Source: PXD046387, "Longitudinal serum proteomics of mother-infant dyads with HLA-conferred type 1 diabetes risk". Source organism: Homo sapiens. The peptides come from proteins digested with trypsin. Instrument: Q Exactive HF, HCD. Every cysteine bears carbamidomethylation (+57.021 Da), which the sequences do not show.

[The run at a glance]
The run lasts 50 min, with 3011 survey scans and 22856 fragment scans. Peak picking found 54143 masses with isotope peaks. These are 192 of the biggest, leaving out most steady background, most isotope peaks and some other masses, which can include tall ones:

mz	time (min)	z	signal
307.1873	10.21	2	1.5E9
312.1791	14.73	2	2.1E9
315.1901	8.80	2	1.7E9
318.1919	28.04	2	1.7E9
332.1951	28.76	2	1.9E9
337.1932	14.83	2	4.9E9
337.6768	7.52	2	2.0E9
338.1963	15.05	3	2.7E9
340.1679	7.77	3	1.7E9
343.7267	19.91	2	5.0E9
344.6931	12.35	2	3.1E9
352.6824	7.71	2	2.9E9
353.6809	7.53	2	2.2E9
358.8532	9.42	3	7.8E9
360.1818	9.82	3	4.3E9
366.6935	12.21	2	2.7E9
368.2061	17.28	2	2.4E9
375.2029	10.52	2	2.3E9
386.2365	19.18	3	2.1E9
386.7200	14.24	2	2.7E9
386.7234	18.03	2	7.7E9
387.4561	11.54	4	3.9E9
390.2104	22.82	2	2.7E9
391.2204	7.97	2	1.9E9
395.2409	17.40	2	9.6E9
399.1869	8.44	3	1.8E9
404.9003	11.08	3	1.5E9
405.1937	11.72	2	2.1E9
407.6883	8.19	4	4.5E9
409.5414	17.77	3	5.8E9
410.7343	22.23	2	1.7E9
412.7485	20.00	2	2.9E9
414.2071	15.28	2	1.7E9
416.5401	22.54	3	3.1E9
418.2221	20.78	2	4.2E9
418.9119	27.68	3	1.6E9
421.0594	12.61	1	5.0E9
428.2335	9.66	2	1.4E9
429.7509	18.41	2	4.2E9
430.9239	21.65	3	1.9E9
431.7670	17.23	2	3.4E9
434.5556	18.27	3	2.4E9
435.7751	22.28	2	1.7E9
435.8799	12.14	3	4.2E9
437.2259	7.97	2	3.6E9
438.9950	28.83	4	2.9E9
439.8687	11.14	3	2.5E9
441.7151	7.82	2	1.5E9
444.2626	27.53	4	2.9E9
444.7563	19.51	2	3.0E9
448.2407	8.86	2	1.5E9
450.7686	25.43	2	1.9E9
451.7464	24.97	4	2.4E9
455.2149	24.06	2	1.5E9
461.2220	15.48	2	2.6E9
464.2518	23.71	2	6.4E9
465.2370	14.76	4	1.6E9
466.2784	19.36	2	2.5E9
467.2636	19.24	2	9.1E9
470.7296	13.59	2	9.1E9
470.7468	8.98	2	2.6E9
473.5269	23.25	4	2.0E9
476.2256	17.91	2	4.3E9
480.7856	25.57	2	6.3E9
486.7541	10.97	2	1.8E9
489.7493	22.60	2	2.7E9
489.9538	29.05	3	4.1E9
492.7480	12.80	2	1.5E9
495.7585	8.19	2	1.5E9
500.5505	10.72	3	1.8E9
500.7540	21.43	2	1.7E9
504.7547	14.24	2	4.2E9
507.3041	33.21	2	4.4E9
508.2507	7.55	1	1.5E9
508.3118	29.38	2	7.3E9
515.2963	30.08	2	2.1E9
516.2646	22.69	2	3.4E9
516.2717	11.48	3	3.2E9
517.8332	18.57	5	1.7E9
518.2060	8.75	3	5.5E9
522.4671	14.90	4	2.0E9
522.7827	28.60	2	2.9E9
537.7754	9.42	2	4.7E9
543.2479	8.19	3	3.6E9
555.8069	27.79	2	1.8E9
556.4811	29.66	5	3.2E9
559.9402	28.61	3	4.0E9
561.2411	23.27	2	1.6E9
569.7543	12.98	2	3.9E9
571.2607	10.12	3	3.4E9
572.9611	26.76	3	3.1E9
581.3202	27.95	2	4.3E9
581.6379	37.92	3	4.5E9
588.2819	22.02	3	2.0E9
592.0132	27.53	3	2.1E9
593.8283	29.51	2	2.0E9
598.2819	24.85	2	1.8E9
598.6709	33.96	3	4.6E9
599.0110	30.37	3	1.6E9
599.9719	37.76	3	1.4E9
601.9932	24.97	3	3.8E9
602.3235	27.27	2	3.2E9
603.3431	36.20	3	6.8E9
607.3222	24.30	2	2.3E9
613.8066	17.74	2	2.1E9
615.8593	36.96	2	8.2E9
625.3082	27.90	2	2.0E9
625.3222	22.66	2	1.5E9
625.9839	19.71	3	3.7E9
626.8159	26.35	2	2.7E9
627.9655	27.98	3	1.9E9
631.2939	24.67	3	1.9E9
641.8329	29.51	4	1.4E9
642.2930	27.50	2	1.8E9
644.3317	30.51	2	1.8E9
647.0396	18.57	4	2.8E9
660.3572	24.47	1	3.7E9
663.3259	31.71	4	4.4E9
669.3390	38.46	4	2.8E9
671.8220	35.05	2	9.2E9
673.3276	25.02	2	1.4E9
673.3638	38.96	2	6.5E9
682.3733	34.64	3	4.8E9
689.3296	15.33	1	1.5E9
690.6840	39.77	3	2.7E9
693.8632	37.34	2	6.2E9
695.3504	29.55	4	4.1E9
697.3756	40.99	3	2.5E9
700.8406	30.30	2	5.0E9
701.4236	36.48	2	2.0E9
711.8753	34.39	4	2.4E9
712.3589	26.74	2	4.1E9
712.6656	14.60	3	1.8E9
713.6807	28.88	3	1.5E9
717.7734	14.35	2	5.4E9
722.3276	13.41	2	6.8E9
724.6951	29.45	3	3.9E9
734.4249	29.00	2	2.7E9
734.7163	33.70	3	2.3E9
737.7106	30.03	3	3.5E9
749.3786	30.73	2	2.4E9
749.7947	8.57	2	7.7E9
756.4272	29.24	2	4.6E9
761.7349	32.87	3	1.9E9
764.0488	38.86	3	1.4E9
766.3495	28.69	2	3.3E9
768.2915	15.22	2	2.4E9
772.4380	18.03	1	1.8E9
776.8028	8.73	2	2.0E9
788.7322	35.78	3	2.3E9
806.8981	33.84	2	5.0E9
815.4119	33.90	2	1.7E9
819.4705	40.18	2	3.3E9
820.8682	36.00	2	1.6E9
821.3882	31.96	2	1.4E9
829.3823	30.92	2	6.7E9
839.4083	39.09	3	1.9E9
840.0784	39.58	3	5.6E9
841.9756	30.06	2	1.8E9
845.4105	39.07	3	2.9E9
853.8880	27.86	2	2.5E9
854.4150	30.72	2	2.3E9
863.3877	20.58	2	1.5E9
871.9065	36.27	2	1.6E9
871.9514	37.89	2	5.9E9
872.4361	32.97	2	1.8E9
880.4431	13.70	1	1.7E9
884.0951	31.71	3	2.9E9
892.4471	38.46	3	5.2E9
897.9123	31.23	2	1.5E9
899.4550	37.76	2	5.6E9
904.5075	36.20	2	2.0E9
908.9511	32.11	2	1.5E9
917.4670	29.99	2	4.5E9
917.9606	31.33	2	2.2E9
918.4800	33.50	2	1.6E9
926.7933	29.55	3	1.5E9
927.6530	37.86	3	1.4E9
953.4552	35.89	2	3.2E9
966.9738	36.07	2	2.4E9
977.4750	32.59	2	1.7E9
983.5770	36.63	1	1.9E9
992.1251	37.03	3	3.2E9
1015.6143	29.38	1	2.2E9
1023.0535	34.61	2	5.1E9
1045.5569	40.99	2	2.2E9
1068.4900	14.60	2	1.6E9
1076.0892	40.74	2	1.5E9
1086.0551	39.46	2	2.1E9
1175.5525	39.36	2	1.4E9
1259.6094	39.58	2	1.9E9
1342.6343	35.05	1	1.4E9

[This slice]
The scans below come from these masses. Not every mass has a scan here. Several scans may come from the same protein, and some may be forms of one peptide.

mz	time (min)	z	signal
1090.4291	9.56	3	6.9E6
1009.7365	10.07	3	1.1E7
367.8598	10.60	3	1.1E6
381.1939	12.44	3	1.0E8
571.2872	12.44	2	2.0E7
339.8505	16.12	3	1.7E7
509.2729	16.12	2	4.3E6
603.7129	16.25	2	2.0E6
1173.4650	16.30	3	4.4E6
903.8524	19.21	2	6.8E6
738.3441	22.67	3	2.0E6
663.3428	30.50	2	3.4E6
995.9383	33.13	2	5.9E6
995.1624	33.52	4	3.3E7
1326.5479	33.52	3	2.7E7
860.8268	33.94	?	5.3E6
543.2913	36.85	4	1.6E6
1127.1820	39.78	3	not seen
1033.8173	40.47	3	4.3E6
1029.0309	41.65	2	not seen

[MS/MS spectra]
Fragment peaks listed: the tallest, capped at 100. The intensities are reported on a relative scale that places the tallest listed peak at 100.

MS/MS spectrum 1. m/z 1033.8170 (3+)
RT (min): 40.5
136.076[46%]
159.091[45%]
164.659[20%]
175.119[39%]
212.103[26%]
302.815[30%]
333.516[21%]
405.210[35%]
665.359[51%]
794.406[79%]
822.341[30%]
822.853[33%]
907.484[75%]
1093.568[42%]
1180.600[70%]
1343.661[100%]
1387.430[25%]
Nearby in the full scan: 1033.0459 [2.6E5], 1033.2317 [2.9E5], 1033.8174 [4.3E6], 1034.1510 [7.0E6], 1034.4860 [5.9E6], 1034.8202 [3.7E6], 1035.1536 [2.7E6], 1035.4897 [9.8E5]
Possible peptides:
1) ASASYYEQYHSLNEIYSWIEFITER [fairly confident, 90%]
Protein: Carboxypeptidase B2 (CPB2, Q96IY4)
Peak labels: 136.08 imm. Y; 159.09 imm. W; 175.12 y1; 212.10 b3-H2O; 405.21 y3; 665.36 y5; 794.41 y6; 907.48 y7; 1093.57 y8; 1180.60 y9; 1343.66 y10

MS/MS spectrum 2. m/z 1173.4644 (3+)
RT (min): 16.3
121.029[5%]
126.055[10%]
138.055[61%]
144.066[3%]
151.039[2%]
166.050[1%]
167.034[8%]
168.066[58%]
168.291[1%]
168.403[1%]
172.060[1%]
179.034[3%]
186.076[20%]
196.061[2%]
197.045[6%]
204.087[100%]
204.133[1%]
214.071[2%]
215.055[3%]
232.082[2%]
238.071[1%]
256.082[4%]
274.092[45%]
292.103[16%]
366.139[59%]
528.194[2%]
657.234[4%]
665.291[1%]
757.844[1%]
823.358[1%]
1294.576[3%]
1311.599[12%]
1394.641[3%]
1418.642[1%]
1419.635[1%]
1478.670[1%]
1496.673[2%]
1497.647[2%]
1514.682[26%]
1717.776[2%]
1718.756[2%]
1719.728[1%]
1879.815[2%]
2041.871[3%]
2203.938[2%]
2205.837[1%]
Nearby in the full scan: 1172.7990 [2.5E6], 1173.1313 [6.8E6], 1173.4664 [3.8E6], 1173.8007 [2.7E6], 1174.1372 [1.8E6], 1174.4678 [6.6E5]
Possible peptides:
1) FLNN[Glycan:HexNAc4Hex5NeuAc2]GTCTAEGK at M+2 [fairly confident, 90%]
Protein: Complement factor I (CFI, P05156)
Peak labels: 138.06 oxonium HexNAc fragment; 144.07 oxonium HexNAc fragment; 168.07 oxonium HexNAc-2H2O; 186.08 oxonium HexNAc-H2O; 204.09 oxonium HexNAc; 204.13 y2; 274.09 oxonium NeuAc-H2O; 292.10 oxonium NeuAc; 366.14 oxonium HexHexNAc; 528.19 oxonium Hex2HexNAc; 657.23 oxonium HexHexNAcNeuAc; 665.29 y6; 757.84 Y1²⁺; 823.36 y8; 1311.60 Y0; 1514.68 Y1; 1717.78 Y2; 1879.82 Y3; 2041.87 Y4; 2203.94 Y5

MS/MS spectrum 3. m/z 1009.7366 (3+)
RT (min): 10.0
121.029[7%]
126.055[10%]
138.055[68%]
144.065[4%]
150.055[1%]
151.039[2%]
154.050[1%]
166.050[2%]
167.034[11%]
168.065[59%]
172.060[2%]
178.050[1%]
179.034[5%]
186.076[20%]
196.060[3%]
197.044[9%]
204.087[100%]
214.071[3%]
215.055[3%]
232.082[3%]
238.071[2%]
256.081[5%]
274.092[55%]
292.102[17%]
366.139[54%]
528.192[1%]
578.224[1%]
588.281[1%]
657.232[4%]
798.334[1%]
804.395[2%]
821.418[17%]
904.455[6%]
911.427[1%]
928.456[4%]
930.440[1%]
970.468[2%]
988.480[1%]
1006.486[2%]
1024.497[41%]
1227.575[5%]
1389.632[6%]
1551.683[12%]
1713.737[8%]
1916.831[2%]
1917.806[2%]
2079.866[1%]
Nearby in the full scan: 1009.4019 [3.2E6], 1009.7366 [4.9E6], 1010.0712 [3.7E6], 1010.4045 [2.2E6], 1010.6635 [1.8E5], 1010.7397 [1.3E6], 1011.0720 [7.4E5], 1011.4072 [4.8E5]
Possible peptides: none found

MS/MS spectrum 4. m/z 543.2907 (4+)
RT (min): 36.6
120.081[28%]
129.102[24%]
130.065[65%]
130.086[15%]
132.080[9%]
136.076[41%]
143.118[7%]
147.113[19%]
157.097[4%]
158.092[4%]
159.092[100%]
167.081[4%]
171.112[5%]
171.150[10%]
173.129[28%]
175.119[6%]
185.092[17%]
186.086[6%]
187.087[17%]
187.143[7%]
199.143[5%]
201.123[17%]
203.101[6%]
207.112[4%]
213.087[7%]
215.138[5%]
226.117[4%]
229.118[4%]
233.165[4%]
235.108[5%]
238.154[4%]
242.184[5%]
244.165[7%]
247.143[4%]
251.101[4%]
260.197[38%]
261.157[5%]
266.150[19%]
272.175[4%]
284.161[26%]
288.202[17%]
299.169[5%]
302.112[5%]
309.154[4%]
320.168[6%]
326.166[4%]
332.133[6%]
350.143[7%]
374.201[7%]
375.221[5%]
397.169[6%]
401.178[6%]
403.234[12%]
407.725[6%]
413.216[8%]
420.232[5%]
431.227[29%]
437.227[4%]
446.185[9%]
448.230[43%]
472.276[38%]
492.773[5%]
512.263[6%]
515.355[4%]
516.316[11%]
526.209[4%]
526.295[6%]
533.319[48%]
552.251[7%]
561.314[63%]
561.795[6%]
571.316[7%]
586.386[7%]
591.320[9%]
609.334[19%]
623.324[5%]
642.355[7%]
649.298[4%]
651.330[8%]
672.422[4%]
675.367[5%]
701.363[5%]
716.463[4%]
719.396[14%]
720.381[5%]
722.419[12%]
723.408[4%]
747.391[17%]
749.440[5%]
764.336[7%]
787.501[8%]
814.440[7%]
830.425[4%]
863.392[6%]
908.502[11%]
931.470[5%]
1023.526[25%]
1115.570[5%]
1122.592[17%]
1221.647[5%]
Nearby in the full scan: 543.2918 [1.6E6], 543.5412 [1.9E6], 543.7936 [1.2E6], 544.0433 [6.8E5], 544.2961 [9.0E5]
Possible peptides:
1) RYQIWTTVVDWIHPDLK [confident, 99%]
Protein: Complement factor I (CFI, P05156)
Peak labels: 129.10 y1-H2O; 130.09 y1-NH3; 136.08 imm. Y; 147.11 y1; 159.09 imm. W; 171.15 int VV-CO; 173.13 int TV-CO; 185.09 int PD-CO; 199.14 int VV; 201.12 int TV; 203.10 int TT; 213.09 int PD; 229.12 int DL; 242.18 y2-H2O; 260.20 y2; 302.11 int DW; 320.17 b2; 350.14 int HPD; 374.20 b5²⁺; 375.22 y3; 420.23 a3; 437.23 int WIH; 448.23 b3; 472.28 y4; 512.26 y8²⁺; 533.32 a4; 552.25 int DWIH; 561.31 b4; 561.80 y9²⁺; 591.32 y5-H2O; 609.33 y5; 623.32 b10-NH3²⁺; 719.40 a5; 722.42 y6; 747.39 b5; 830.43 b6-H2O; 908.50 y7; 931.47 b7-H2O; 1023.53 y8; 1122.59 y9; 1221.65 y10

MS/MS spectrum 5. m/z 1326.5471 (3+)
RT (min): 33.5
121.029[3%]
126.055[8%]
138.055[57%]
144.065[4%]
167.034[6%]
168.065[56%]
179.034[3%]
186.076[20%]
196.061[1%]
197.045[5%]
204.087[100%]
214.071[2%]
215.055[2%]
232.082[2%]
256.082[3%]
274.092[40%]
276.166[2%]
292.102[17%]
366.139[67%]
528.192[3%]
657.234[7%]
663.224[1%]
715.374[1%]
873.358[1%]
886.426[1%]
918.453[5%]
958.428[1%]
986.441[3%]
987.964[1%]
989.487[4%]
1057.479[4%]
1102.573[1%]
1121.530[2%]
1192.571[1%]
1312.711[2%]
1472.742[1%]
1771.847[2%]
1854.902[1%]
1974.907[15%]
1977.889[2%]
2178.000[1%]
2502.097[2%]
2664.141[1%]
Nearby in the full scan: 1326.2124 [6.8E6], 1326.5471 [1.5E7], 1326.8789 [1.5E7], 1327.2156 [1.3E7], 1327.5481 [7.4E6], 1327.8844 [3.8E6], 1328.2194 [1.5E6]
Possible peptides:
1) VCQDCPLLAPLN[Glycan:HexNAc4Hex5NeuAc2]DTR at M+1 [fairly confident, 90%]
Protein: Alpha-2-HS-glycoprotein (AHSG, P02765)
Peak labels: 138.06 oxonium HexNAc fragment; 144.07 oxonium HexNAc fragment; 168.07 oxonium HexNAc-2H2O; 186.08 oxonium HexNAc-H2O; 204.09 oxonium HexNAc; 274.09 oxonium NeuAc-H2O; 276.17 y2; 292.10 oxonium NeuAc; 366.14 oxonium HexHexNAc; 528.19 oxonium Hex2HexNAc; 657.23 oxonium HexHexNAcNeuAc; 663.22 b5; 715.37 y6; 873.36 b7; 886.43 Y0²⁺; 986.44 b8; 987.96 Y1²⁺; 1057.48 b9; 1771.85 Y0; 1974.91 Y1; 2178.00 Y2; 2502.10 Y4; 2664.14 Y5

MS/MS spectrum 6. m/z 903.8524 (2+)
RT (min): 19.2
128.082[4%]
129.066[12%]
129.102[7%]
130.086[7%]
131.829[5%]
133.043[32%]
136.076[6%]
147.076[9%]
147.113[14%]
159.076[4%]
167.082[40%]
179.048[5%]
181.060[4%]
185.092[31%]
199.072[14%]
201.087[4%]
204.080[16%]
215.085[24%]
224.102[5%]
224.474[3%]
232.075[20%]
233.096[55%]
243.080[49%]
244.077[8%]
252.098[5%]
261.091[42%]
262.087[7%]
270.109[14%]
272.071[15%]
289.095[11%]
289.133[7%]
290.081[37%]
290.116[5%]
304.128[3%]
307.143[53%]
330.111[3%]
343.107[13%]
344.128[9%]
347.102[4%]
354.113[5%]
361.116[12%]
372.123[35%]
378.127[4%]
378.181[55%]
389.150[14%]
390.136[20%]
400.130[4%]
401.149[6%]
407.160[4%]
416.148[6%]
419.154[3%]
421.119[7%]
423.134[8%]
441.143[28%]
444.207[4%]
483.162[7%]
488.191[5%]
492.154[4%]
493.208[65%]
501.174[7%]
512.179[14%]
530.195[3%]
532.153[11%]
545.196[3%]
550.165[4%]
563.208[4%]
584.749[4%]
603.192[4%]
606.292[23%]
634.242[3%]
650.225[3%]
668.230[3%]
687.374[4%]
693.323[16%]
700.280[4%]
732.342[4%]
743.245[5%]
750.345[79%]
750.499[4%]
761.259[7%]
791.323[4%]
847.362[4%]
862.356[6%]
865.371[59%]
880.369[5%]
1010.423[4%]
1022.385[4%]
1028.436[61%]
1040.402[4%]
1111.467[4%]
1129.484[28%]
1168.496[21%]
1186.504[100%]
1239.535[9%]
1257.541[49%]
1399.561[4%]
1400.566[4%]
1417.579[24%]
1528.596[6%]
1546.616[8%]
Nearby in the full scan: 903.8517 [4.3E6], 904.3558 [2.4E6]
Possible peptides:
1) EMECAGTYDGSIDACK [confident, 99%]
Protein: Complement factor I (CFI, P05156)
Peak labels: 129.07 int AG; 129.10 y1-H2O; 130.09 y1-NH3; 133.04 imm. C(cam); 136.08 imm. Y; 147.11 y1; 159.08 int GT; 204.08 int CA-CO; 232.08 int CA; 233.10 a2; 243.08 b2-H2O; 261.09 b2; 262.09 int EC-CO; 272.07 int EC-H2O; 289.10 int CAG; 289.13 y2-H2O; 290.08 int EC; 290.12 y2-NH3; 307.14 y2; 343.11 int ECA-H2O; 347.10 int DAC; 361.12 int ECA; 372.12 b3-H2O; 378.18 y3; 390.14 b3; 421.12 int MEC; 493.21 y4; 532.15 b4-H2O; 550.17 b4; 584.75 y11-H2O²⁺; 603.19 b5-H2O; 606.29 y5; 693.32 y6; 700.28 y13-H2O²⁺; 750.35 y7; 761.26 b7-H2O; 847.36 y8-H2O; 865.37 y8; 1010.42 y9-H2O; 1028.44 y9; 1111.47 y10-H2O; 1129.48 y10; 1168.50 y11-H2O; 1186.50 y11; 1239.54 y12-H2O; 1257.54 y12; 1399.56 y13-H2O; 1400.57 y13-H2O isotope; 1417.58 y13; 1528.60 y14-H2O; 1546.62 y14

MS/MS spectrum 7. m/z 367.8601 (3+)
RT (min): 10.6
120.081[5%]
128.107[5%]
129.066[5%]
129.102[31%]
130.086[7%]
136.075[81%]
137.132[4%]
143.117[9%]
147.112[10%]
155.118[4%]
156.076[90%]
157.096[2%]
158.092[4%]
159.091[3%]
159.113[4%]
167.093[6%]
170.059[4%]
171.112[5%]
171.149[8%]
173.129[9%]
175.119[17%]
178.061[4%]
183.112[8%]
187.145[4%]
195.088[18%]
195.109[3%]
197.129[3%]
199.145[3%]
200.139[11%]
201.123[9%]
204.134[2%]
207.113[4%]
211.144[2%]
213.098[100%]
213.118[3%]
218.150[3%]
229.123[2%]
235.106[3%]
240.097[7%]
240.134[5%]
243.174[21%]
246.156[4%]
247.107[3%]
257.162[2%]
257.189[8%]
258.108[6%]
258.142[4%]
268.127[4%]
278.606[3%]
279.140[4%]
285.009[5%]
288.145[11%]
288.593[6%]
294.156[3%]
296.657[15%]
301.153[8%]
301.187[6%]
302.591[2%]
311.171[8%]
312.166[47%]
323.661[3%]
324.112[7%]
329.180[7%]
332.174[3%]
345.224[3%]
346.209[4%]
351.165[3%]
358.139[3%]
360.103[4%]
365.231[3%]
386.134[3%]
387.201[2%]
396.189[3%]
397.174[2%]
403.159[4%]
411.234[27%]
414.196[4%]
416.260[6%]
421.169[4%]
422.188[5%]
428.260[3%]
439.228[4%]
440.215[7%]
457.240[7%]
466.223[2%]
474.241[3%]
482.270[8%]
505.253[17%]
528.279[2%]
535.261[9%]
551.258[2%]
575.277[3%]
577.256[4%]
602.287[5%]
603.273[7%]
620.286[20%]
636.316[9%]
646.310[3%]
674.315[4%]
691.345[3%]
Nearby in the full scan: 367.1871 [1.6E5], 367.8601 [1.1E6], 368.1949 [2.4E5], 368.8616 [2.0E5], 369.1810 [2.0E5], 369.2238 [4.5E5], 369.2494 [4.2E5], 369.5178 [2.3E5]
Possible peptides:
1) AKEQYAVVGH [confident, 99%]
Protein: Attractin (ATRN, O75882)
Peak labels: 129.10 int VG-CO; 136.08 imm. Y; 143.12 int AV-CO; 156.08 y1; 157.10 int VG; 171.11 int AV; 171.15 int VV-CO; 183.11 b2-NH3; 195.09 y2-H2O; 199.15 int VV; 200.14 b2; 207.11 int YA-CO; 213.10 y2; 229.12 b4²⁺; 235.11 int YA; 240.10 int EQ-H2O; 258.11 int EQ; 294.16 y3-H2O; 301.19 a3; 311.17 b3-H2O; 312.17 y3; 329.18 b3; 387.20 y7²⁺; 403.16 int EQY-H2O; 411.23 y4; 421.17 int EQY; 439.23 b4-H2O; 440.22 b4-NH3; 457.24 b4; 482.27 y5; 602.29 b5-H2O; 603.27 b5-NH3; 674.32 b6-NH3; 691.35 b6

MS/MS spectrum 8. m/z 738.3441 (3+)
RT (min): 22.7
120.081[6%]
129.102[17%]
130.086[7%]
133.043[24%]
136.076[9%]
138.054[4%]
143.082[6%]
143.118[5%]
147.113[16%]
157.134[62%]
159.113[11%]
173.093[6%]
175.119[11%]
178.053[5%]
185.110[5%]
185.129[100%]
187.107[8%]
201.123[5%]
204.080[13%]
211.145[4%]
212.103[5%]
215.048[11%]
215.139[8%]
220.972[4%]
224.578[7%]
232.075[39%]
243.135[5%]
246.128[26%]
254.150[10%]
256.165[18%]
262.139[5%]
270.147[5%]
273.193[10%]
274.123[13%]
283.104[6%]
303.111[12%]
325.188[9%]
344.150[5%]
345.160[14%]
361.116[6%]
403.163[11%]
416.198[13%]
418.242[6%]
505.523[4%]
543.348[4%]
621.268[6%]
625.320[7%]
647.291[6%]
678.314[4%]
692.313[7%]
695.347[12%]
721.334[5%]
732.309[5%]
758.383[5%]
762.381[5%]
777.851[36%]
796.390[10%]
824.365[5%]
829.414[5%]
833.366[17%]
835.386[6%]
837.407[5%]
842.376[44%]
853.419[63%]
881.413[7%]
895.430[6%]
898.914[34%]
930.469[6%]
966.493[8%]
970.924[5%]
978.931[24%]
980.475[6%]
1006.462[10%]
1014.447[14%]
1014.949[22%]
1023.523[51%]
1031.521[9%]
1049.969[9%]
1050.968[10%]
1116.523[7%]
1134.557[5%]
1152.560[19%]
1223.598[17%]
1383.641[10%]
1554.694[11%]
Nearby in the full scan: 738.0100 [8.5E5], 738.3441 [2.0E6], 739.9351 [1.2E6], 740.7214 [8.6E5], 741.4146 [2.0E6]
Possible peptides:
1) LAAGTDCPCPEPELCRPIR at M+1 [leaning, 65%]
Protein: Di-N-acetylchitobiase (CTBS, Q01459), if the peptide is right
Peak labels: 133.04 imm. C(cam); 157.13 a2; 175.12 y1; 185.13 b2; 256.17 b3; 403.16 int ELC; 625.32 y10-NH3²⁺; 762.38 y12²⁺; 842.38 y13²⁺; 978.93 y16²⁺; 1014.45 y17²⁺; 1014.95 y17²⁺ isotope; 1023.52 y8-NH3; 1049.97 y18²⁺

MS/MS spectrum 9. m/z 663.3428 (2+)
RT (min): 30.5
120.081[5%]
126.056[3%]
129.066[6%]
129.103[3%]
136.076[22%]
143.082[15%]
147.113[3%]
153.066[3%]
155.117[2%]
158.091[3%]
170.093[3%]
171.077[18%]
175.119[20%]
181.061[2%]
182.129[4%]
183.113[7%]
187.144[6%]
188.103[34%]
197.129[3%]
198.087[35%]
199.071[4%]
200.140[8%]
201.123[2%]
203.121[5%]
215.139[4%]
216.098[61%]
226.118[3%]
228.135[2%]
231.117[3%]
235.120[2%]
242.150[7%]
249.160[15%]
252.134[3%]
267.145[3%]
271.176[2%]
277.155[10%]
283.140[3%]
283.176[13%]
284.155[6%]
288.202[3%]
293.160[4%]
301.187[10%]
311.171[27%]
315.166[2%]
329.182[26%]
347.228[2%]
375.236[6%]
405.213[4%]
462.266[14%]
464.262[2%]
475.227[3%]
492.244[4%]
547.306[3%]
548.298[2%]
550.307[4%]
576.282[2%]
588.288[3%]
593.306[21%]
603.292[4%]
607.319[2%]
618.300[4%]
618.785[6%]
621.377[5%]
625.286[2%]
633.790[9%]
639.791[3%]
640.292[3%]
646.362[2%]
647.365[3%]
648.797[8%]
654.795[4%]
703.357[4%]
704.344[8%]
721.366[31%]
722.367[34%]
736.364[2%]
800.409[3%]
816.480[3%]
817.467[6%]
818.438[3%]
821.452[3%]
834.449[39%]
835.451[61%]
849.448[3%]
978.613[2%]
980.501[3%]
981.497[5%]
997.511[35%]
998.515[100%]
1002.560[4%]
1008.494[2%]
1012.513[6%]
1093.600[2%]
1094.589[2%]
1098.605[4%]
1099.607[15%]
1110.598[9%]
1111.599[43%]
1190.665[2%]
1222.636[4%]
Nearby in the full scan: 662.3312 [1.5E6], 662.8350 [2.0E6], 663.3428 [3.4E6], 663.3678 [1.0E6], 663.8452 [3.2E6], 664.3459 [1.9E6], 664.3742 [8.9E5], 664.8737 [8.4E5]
Possible peptides:
1) NTLYLQMSSLR [fairly confident, 90%]
Protein: Immunoglobulin heavy variable 3-64D (IGHV3-64D, A0A0J9YX35)
Peak labels: 136.08 imm. Y; 158.09 y1-NH3; 175.12 y1; 183.11 int SL-H2O; 187.14 int TL-CO; 188.10 a2; 197.13 int TL-H2O; 198.09 b2-H2O; 199.07 b2-NH3; 201.12 int SL; 215.14 int TL; 216.10 b2; 242.15 int LQ; 249.16 int LY-CO; 271.18 y2-NH3; 277.16 int LY; 288.20 y2; 301.19 a3; 311.17 b3-H2O; 329.18 b3; 375.24 y3; 405.21 int YLQ; 462.27 y4; 492.24 b4; 576.28 y5-NH3; 593.31 y5; 703.36 y6-H2O; 704.34 y6-NH3; 721.37 y6; 834.45 y7; 997.51 y8; 1110.60 y9

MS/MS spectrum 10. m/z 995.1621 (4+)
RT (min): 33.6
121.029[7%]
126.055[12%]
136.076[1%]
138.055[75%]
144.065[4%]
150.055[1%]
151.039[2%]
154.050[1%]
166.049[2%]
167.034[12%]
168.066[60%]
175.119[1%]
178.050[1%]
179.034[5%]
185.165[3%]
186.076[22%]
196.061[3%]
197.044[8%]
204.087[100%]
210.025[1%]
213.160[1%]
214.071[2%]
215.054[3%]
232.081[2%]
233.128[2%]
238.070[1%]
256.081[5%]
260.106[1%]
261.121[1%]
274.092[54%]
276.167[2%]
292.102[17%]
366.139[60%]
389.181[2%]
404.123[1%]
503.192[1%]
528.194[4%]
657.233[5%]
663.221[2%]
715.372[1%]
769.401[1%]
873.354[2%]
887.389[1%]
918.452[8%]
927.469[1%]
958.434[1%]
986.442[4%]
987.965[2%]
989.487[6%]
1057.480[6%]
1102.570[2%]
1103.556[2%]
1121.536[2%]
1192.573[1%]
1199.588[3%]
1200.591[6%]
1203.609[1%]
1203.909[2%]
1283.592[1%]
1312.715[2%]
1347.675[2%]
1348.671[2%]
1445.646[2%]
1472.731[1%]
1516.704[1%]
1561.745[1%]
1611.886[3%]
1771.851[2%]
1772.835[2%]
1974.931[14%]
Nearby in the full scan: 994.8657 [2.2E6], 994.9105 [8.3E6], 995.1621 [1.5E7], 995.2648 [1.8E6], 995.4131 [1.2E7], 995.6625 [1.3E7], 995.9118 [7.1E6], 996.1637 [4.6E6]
Possible peptides:
1) VCQDCPLLAPLN[Glycan:HexNAc4Hex5NeuAc2]DTR at M+1 [fairly confident, 90%]
Protein: Alpha-2-HS-glycoprotein (AHSG, P02765)
Peak labels: 138.06 oxonium HexNAc fragment; 144.07 oxonium HexNAc fragment; 168.07 oxonium HexNAc-2H2O; 175.12 y1; 186.08 oxonium HexNAc-H2O; 204.09 oxonium HexNAc; 260.11 b2; 274.09 oxonium NeuAc-H2O; 276.17 y2; 292.10 oxonium NeuAc; 366.14 oxonium HexHexNAc; 404.12 int CQD; 503.19 b4; 528.19 oxonium Hex2HexNAc; 657.23 oxonium HexHexNAcNeuAc; 663.22 b5; 715.37 y6; 873.35 b7; 986.44 b8; 987.97 Y1²⁺; 1057.48 b9; 1771.85 Y0; 1974.93 Y1

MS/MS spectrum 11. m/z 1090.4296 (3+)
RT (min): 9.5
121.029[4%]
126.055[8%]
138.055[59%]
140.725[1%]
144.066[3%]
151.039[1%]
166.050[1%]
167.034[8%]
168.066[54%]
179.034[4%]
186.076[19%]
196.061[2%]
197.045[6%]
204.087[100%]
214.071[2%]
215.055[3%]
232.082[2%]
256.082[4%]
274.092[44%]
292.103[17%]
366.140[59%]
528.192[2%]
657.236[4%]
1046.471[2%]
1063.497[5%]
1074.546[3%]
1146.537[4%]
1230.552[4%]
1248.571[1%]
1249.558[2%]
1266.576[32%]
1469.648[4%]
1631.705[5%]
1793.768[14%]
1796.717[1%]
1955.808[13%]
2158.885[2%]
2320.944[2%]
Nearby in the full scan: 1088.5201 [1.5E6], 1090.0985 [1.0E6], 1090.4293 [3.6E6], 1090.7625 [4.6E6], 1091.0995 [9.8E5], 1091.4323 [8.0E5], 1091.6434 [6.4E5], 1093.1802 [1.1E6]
Possible peptides: none found

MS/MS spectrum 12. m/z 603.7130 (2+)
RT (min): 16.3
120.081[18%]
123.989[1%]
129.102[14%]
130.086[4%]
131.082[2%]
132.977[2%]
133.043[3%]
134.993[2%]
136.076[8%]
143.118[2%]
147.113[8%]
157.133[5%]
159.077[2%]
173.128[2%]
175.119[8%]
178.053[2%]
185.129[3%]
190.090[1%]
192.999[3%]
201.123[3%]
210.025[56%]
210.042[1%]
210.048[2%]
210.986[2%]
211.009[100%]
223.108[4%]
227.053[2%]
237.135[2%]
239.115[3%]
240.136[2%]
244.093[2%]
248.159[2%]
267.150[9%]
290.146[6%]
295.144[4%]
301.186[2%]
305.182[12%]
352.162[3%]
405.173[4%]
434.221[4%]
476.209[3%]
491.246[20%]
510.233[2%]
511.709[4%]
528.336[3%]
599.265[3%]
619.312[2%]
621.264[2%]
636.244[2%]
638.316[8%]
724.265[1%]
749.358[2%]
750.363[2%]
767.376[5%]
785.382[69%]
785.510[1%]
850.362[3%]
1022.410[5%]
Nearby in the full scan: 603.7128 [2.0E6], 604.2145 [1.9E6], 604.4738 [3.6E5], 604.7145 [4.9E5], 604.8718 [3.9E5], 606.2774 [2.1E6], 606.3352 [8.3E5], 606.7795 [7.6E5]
Possible peptides: unassigned

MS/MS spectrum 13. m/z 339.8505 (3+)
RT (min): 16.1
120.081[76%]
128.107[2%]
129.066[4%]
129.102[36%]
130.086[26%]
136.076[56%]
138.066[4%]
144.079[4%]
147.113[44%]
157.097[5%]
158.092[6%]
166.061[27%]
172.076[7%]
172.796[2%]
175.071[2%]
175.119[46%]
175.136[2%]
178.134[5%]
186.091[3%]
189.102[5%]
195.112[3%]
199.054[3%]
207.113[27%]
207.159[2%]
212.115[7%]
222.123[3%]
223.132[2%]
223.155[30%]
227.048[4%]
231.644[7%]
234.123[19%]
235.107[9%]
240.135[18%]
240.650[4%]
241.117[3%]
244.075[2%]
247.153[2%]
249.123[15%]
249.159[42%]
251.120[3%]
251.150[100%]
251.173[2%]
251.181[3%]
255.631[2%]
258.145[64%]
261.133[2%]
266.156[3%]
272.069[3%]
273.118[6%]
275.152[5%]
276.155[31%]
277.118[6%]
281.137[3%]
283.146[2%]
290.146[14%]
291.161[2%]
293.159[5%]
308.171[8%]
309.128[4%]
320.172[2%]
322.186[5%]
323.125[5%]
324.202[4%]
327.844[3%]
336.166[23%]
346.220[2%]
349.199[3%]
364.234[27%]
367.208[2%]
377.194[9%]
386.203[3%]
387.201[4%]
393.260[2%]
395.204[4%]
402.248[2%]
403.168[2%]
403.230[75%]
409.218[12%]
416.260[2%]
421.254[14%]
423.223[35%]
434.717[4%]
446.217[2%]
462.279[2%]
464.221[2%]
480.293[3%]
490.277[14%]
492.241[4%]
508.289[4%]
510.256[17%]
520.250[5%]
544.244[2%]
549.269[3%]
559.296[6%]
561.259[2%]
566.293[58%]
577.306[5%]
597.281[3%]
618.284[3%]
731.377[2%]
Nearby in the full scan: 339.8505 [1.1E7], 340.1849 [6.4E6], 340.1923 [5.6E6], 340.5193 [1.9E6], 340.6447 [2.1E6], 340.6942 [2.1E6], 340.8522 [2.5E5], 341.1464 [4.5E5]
Possible peptides:
1) IHIGSSFEK [confident, 99%]
Protein: Carboxypeptidase B2 (CPB2, Q96IY4)
Peak labels: 120.08 imm. F; 129.10 y1-H2O; 130.09 y1-NH3; 147.11 y1; 175.07 int SS; 207.11 int SF-CO; 212.12 y3²⁺; 223.16 a2; 235.11 int SF; 249.12 int FE-CO; 251.15 b2; 255.63 y4²⁺; 258.15 y2-H2O; 276.16 y2; 277.12 int FE; 308.17 int HIG; 346.22 b3-H2O; 364.23 b3; 393.26 a4; 395.20 int HIGS; 421.25 b4; 423.22 y3; 480.29 a5; 490.28 b5-H2O; 492.24 y4-H2O; 508.29 b5; 510.26 y4; 577.31 b6-H2O; 597.28 y5

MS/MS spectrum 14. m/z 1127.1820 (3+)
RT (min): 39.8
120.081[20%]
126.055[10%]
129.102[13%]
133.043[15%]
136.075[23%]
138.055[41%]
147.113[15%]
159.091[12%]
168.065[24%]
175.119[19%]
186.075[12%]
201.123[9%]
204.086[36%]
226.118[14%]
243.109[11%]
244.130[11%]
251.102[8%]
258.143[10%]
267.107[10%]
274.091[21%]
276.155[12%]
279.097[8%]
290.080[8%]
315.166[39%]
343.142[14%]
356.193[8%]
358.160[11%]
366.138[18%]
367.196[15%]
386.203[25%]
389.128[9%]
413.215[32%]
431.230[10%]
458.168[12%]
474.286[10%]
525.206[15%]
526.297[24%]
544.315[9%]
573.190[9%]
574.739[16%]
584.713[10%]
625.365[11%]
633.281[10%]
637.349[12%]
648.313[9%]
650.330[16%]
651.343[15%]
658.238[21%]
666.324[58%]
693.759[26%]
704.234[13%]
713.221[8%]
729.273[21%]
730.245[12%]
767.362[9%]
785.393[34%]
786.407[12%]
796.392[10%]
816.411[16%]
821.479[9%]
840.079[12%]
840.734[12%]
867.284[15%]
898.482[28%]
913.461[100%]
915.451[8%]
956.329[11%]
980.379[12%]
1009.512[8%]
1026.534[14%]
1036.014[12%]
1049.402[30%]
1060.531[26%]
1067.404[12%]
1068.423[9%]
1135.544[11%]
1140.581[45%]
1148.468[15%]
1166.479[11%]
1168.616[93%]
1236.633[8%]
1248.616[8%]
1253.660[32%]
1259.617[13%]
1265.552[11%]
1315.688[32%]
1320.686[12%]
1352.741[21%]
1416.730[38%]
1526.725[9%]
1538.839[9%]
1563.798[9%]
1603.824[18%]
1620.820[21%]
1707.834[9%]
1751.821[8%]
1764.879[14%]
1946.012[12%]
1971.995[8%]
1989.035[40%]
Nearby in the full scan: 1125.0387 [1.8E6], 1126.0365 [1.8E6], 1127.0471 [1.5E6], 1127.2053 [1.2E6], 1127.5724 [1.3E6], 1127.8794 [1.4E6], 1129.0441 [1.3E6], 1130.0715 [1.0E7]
Possible peptides:
1) QPNCDDPETEEAALVAIDYINQNLPW[Oxidation]GYK [doubtful, 35%]
2) QPNCDDPETEEAALVAIDYINQNLP[Oxidation]WGYK [doubtful, 5%]
Positional isomers that this scan does not fully resolve.
Protein: Alpha-2-HS-glycoprotein (AHSG, P02765), if the peptide is right
Peak labels (top candidate): 129.10 y1-H2O; 133.04 imm. C(cam); 136.08 imm. Y; 147.11 y1; 159.09 imm. W; 226.12 b2; 367.20 y3; 666.32 y5; 713.22 b6-NH3; 730.25 b6; 1135.54 y9; 1526.73 y12

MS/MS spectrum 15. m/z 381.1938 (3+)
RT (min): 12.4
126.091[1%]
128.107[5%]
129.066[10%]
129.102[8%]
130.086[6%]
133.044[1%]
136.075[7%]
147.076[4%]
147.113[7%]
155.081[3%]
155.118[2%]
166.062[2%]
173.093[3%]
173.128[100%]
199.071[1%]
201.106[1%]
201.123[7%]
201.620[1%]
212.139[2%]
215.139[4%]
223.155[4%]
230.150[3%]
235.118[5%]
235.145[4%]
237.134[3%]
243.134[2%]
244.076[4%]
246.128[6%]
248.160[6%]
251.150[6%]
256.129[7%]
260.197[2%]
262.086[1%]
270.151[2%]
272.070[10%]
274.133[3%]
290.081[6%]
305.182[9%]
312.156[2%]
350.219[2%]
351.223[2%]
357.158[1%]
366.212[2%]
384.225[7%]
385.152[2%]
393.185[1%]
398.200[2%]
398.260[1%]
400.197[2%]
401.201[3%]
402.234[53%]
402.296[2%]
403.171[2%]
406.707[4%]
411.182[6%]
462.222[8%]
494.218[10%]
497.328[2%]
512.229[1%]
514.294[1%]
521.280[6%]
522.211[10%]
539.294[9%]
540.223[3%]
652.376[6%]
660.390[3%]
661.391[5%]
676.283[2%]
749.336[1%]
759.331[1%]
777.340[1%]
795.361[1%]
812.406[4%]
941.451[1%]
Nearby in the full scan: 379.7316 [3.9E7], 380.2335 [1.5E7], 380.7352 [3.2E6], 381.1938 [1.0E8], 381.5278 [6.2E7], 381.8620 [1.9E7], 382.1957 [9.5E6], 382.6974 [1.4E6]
Possible peptides:
1) SLECLHPGTK [confident, 99%]
Protein: Complement factor I (CFI, P05156)
Peak labels: 129.10 y1-H2O; 130.09 y1-NH3; 133.04 imm. C(cam); 147.11 y1; 155.08 int PG; 173.13 a2; 201.12 b2; 201.62 y4²⁺; 215.14 int LE-CO; 223.16 int LH-CO; 230.15 y2-H2O; 235.12 int HP; 243.13 int LE; 248.16 y2; 251.15 int LH; 256.13 int PGT; 262.09 int EC-CO; 270.15 y5²⁺; 272.07 int EC-H2O; 290.08 int EC; 305.18 y3; 312.16 b3-H2O; 384.23 y4-H2O; 393.19 int HPGT; 398.20 y7-NH3²⁺; 402.23 y4; 406.71 y7²⁺; 411.18 int CLH; 462.22 y8-H2O²⁺; 521.28 y5-H2O; 539.29 y5; 540.22 int ECLH; 652.38 y6; 812.41 y7; 941.45 y8

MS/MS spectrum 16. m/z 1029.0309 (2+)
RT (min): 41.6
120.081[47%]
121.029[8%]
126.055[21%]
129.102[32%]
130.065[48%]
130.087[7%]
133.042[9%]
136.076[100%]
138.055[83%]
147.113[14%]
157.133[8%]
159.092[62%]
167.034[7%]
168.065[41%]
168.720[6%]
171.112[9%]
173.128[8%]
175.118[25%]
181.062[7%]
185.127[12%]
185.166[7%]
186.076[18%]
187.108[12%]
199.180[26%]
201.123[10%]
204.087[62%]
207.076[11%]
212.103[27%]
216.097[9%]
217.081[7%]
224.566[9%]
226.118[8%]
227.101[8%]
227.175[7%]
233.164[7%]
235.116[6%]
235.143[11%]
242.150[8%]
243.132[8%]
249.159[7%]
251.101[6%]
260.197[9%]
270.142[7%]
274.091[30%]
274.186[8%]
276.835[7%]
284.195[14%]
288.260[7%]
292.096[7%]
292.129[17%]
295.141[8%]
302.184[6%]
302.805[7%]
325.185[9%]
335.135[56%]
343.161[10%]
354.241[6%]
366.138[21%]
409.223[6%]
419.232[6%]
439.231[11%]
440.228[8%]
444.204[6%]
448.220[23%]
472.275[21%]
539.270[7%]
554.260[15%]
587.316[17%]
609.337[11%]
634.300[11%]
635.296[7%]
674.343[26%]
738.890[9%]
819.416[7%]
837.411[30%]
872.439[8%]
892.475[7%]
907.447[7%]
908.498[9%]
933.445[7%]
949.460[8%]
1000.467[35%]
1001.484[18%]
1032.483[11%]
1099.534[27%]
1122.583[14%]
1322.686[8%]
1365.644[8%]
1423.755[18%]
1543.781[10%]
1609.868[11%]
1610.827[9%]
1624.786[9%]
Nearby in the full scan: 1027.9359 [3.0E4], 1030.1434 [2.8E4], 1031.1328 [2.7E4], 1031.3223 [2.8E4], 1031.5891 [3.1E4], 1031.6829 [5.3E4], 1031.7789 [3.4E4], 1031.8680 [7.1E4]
Against scan 4, this peptide measures about 113.09 Da lighter. Recurring here: that scan's y1, y2, y4, y5, y7 and y9. Shifted by that mass: scan 4's b2 to 207.08 (b1 here), b3 to 335.14 (b2 here), b4 to 448.22 (b3 here), b5 to 634.30 (b4 here).
Possible peptides:
1) [Carbamyl]-YQIWTTVVDWIHPDLK [fairly confident, 90%]
Protein: Complement factor I (CFI, P05156)
Peak labels: 129.10 y1-H2O; 130.09 y1-NH3; 136.08 imm. Y; 147.11 y1; 159.09 imm. W; 207.08 b1; 260.20 y2; 335.14 b2; 448.22 b3; 472.28 y4; 609.34 y5; 634.30 b4; 908.50 y7; 1122.58 y9; 1423.76 y12

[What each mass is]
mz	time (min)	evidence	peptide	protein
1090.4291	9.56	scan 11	no label	-
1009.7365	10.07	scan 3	no label	-
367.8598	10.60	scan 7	AKEQYAVVGH	ATRN
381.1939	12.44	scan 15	SLECLHPGTK	CFI
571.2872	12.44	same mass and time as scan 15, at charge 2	SLECLHPGTK	CFI
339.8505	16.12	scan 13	IHIGSSFEK	CPB2
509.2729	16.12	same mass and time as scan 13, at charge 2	IHIGSSFEK	CPB2
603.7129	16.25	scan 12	no label	-
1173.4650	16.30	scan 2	FLNN[Glycan:HexNAc4Hex5NeuAc2]GTCTAEGK at M+2	CFI
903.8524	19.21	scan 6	EMECAGTYDGSIDACK	CFI
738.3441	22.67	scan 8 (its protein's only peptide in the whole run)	LAAGTDCPCPEPELCRPIR at M+1 (uncertain)	CTBS, if the peptide is right (rests on one peptide)
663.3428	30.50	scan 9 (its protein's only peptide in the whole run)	NTLYLQMSSLR	IGHV3-64D (rests on one peptide)
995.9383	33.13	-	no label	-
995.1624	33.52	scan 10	VCQDCPLLAPLN[Glycan:HexNAc4Hex5NeuAc2]DTR at M+1	AHSG
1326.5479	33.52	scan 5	VCQDCPLLAPLN[Glycan:HexNAc4Hex5NeuAc2]DTR at M+1	AHSG
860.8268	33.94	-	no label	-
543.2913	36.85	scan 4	RYQIWTTVVDWIHPDLK	CFI
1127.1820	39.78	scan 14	QPNCDDPETEEAALVAIDYINQNLPW[Oxidation]GYK (only a guess)	AHSG, if the peptide is right
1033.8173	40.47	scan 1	ASASYYEQYHSLNEIYSWIEFITER	CPB2
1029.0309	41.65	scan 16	[Carbamyl]-YQIWTTVVDWIHPDLK	CFI

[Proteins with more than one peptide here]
- Scans 1 and 13: 2 peptides of Carboxypeptidase B2 (CPB2, Q96IY4). These scans cover residues 115-139 and 147-155 of its 423 residues.
- Scans 2, 4, 6, 15 and 16: 5 peptides of Complement factor I (CFI, P05156). These scans cover residues 90-111, 389-405 and 507-522 of its 583 residues.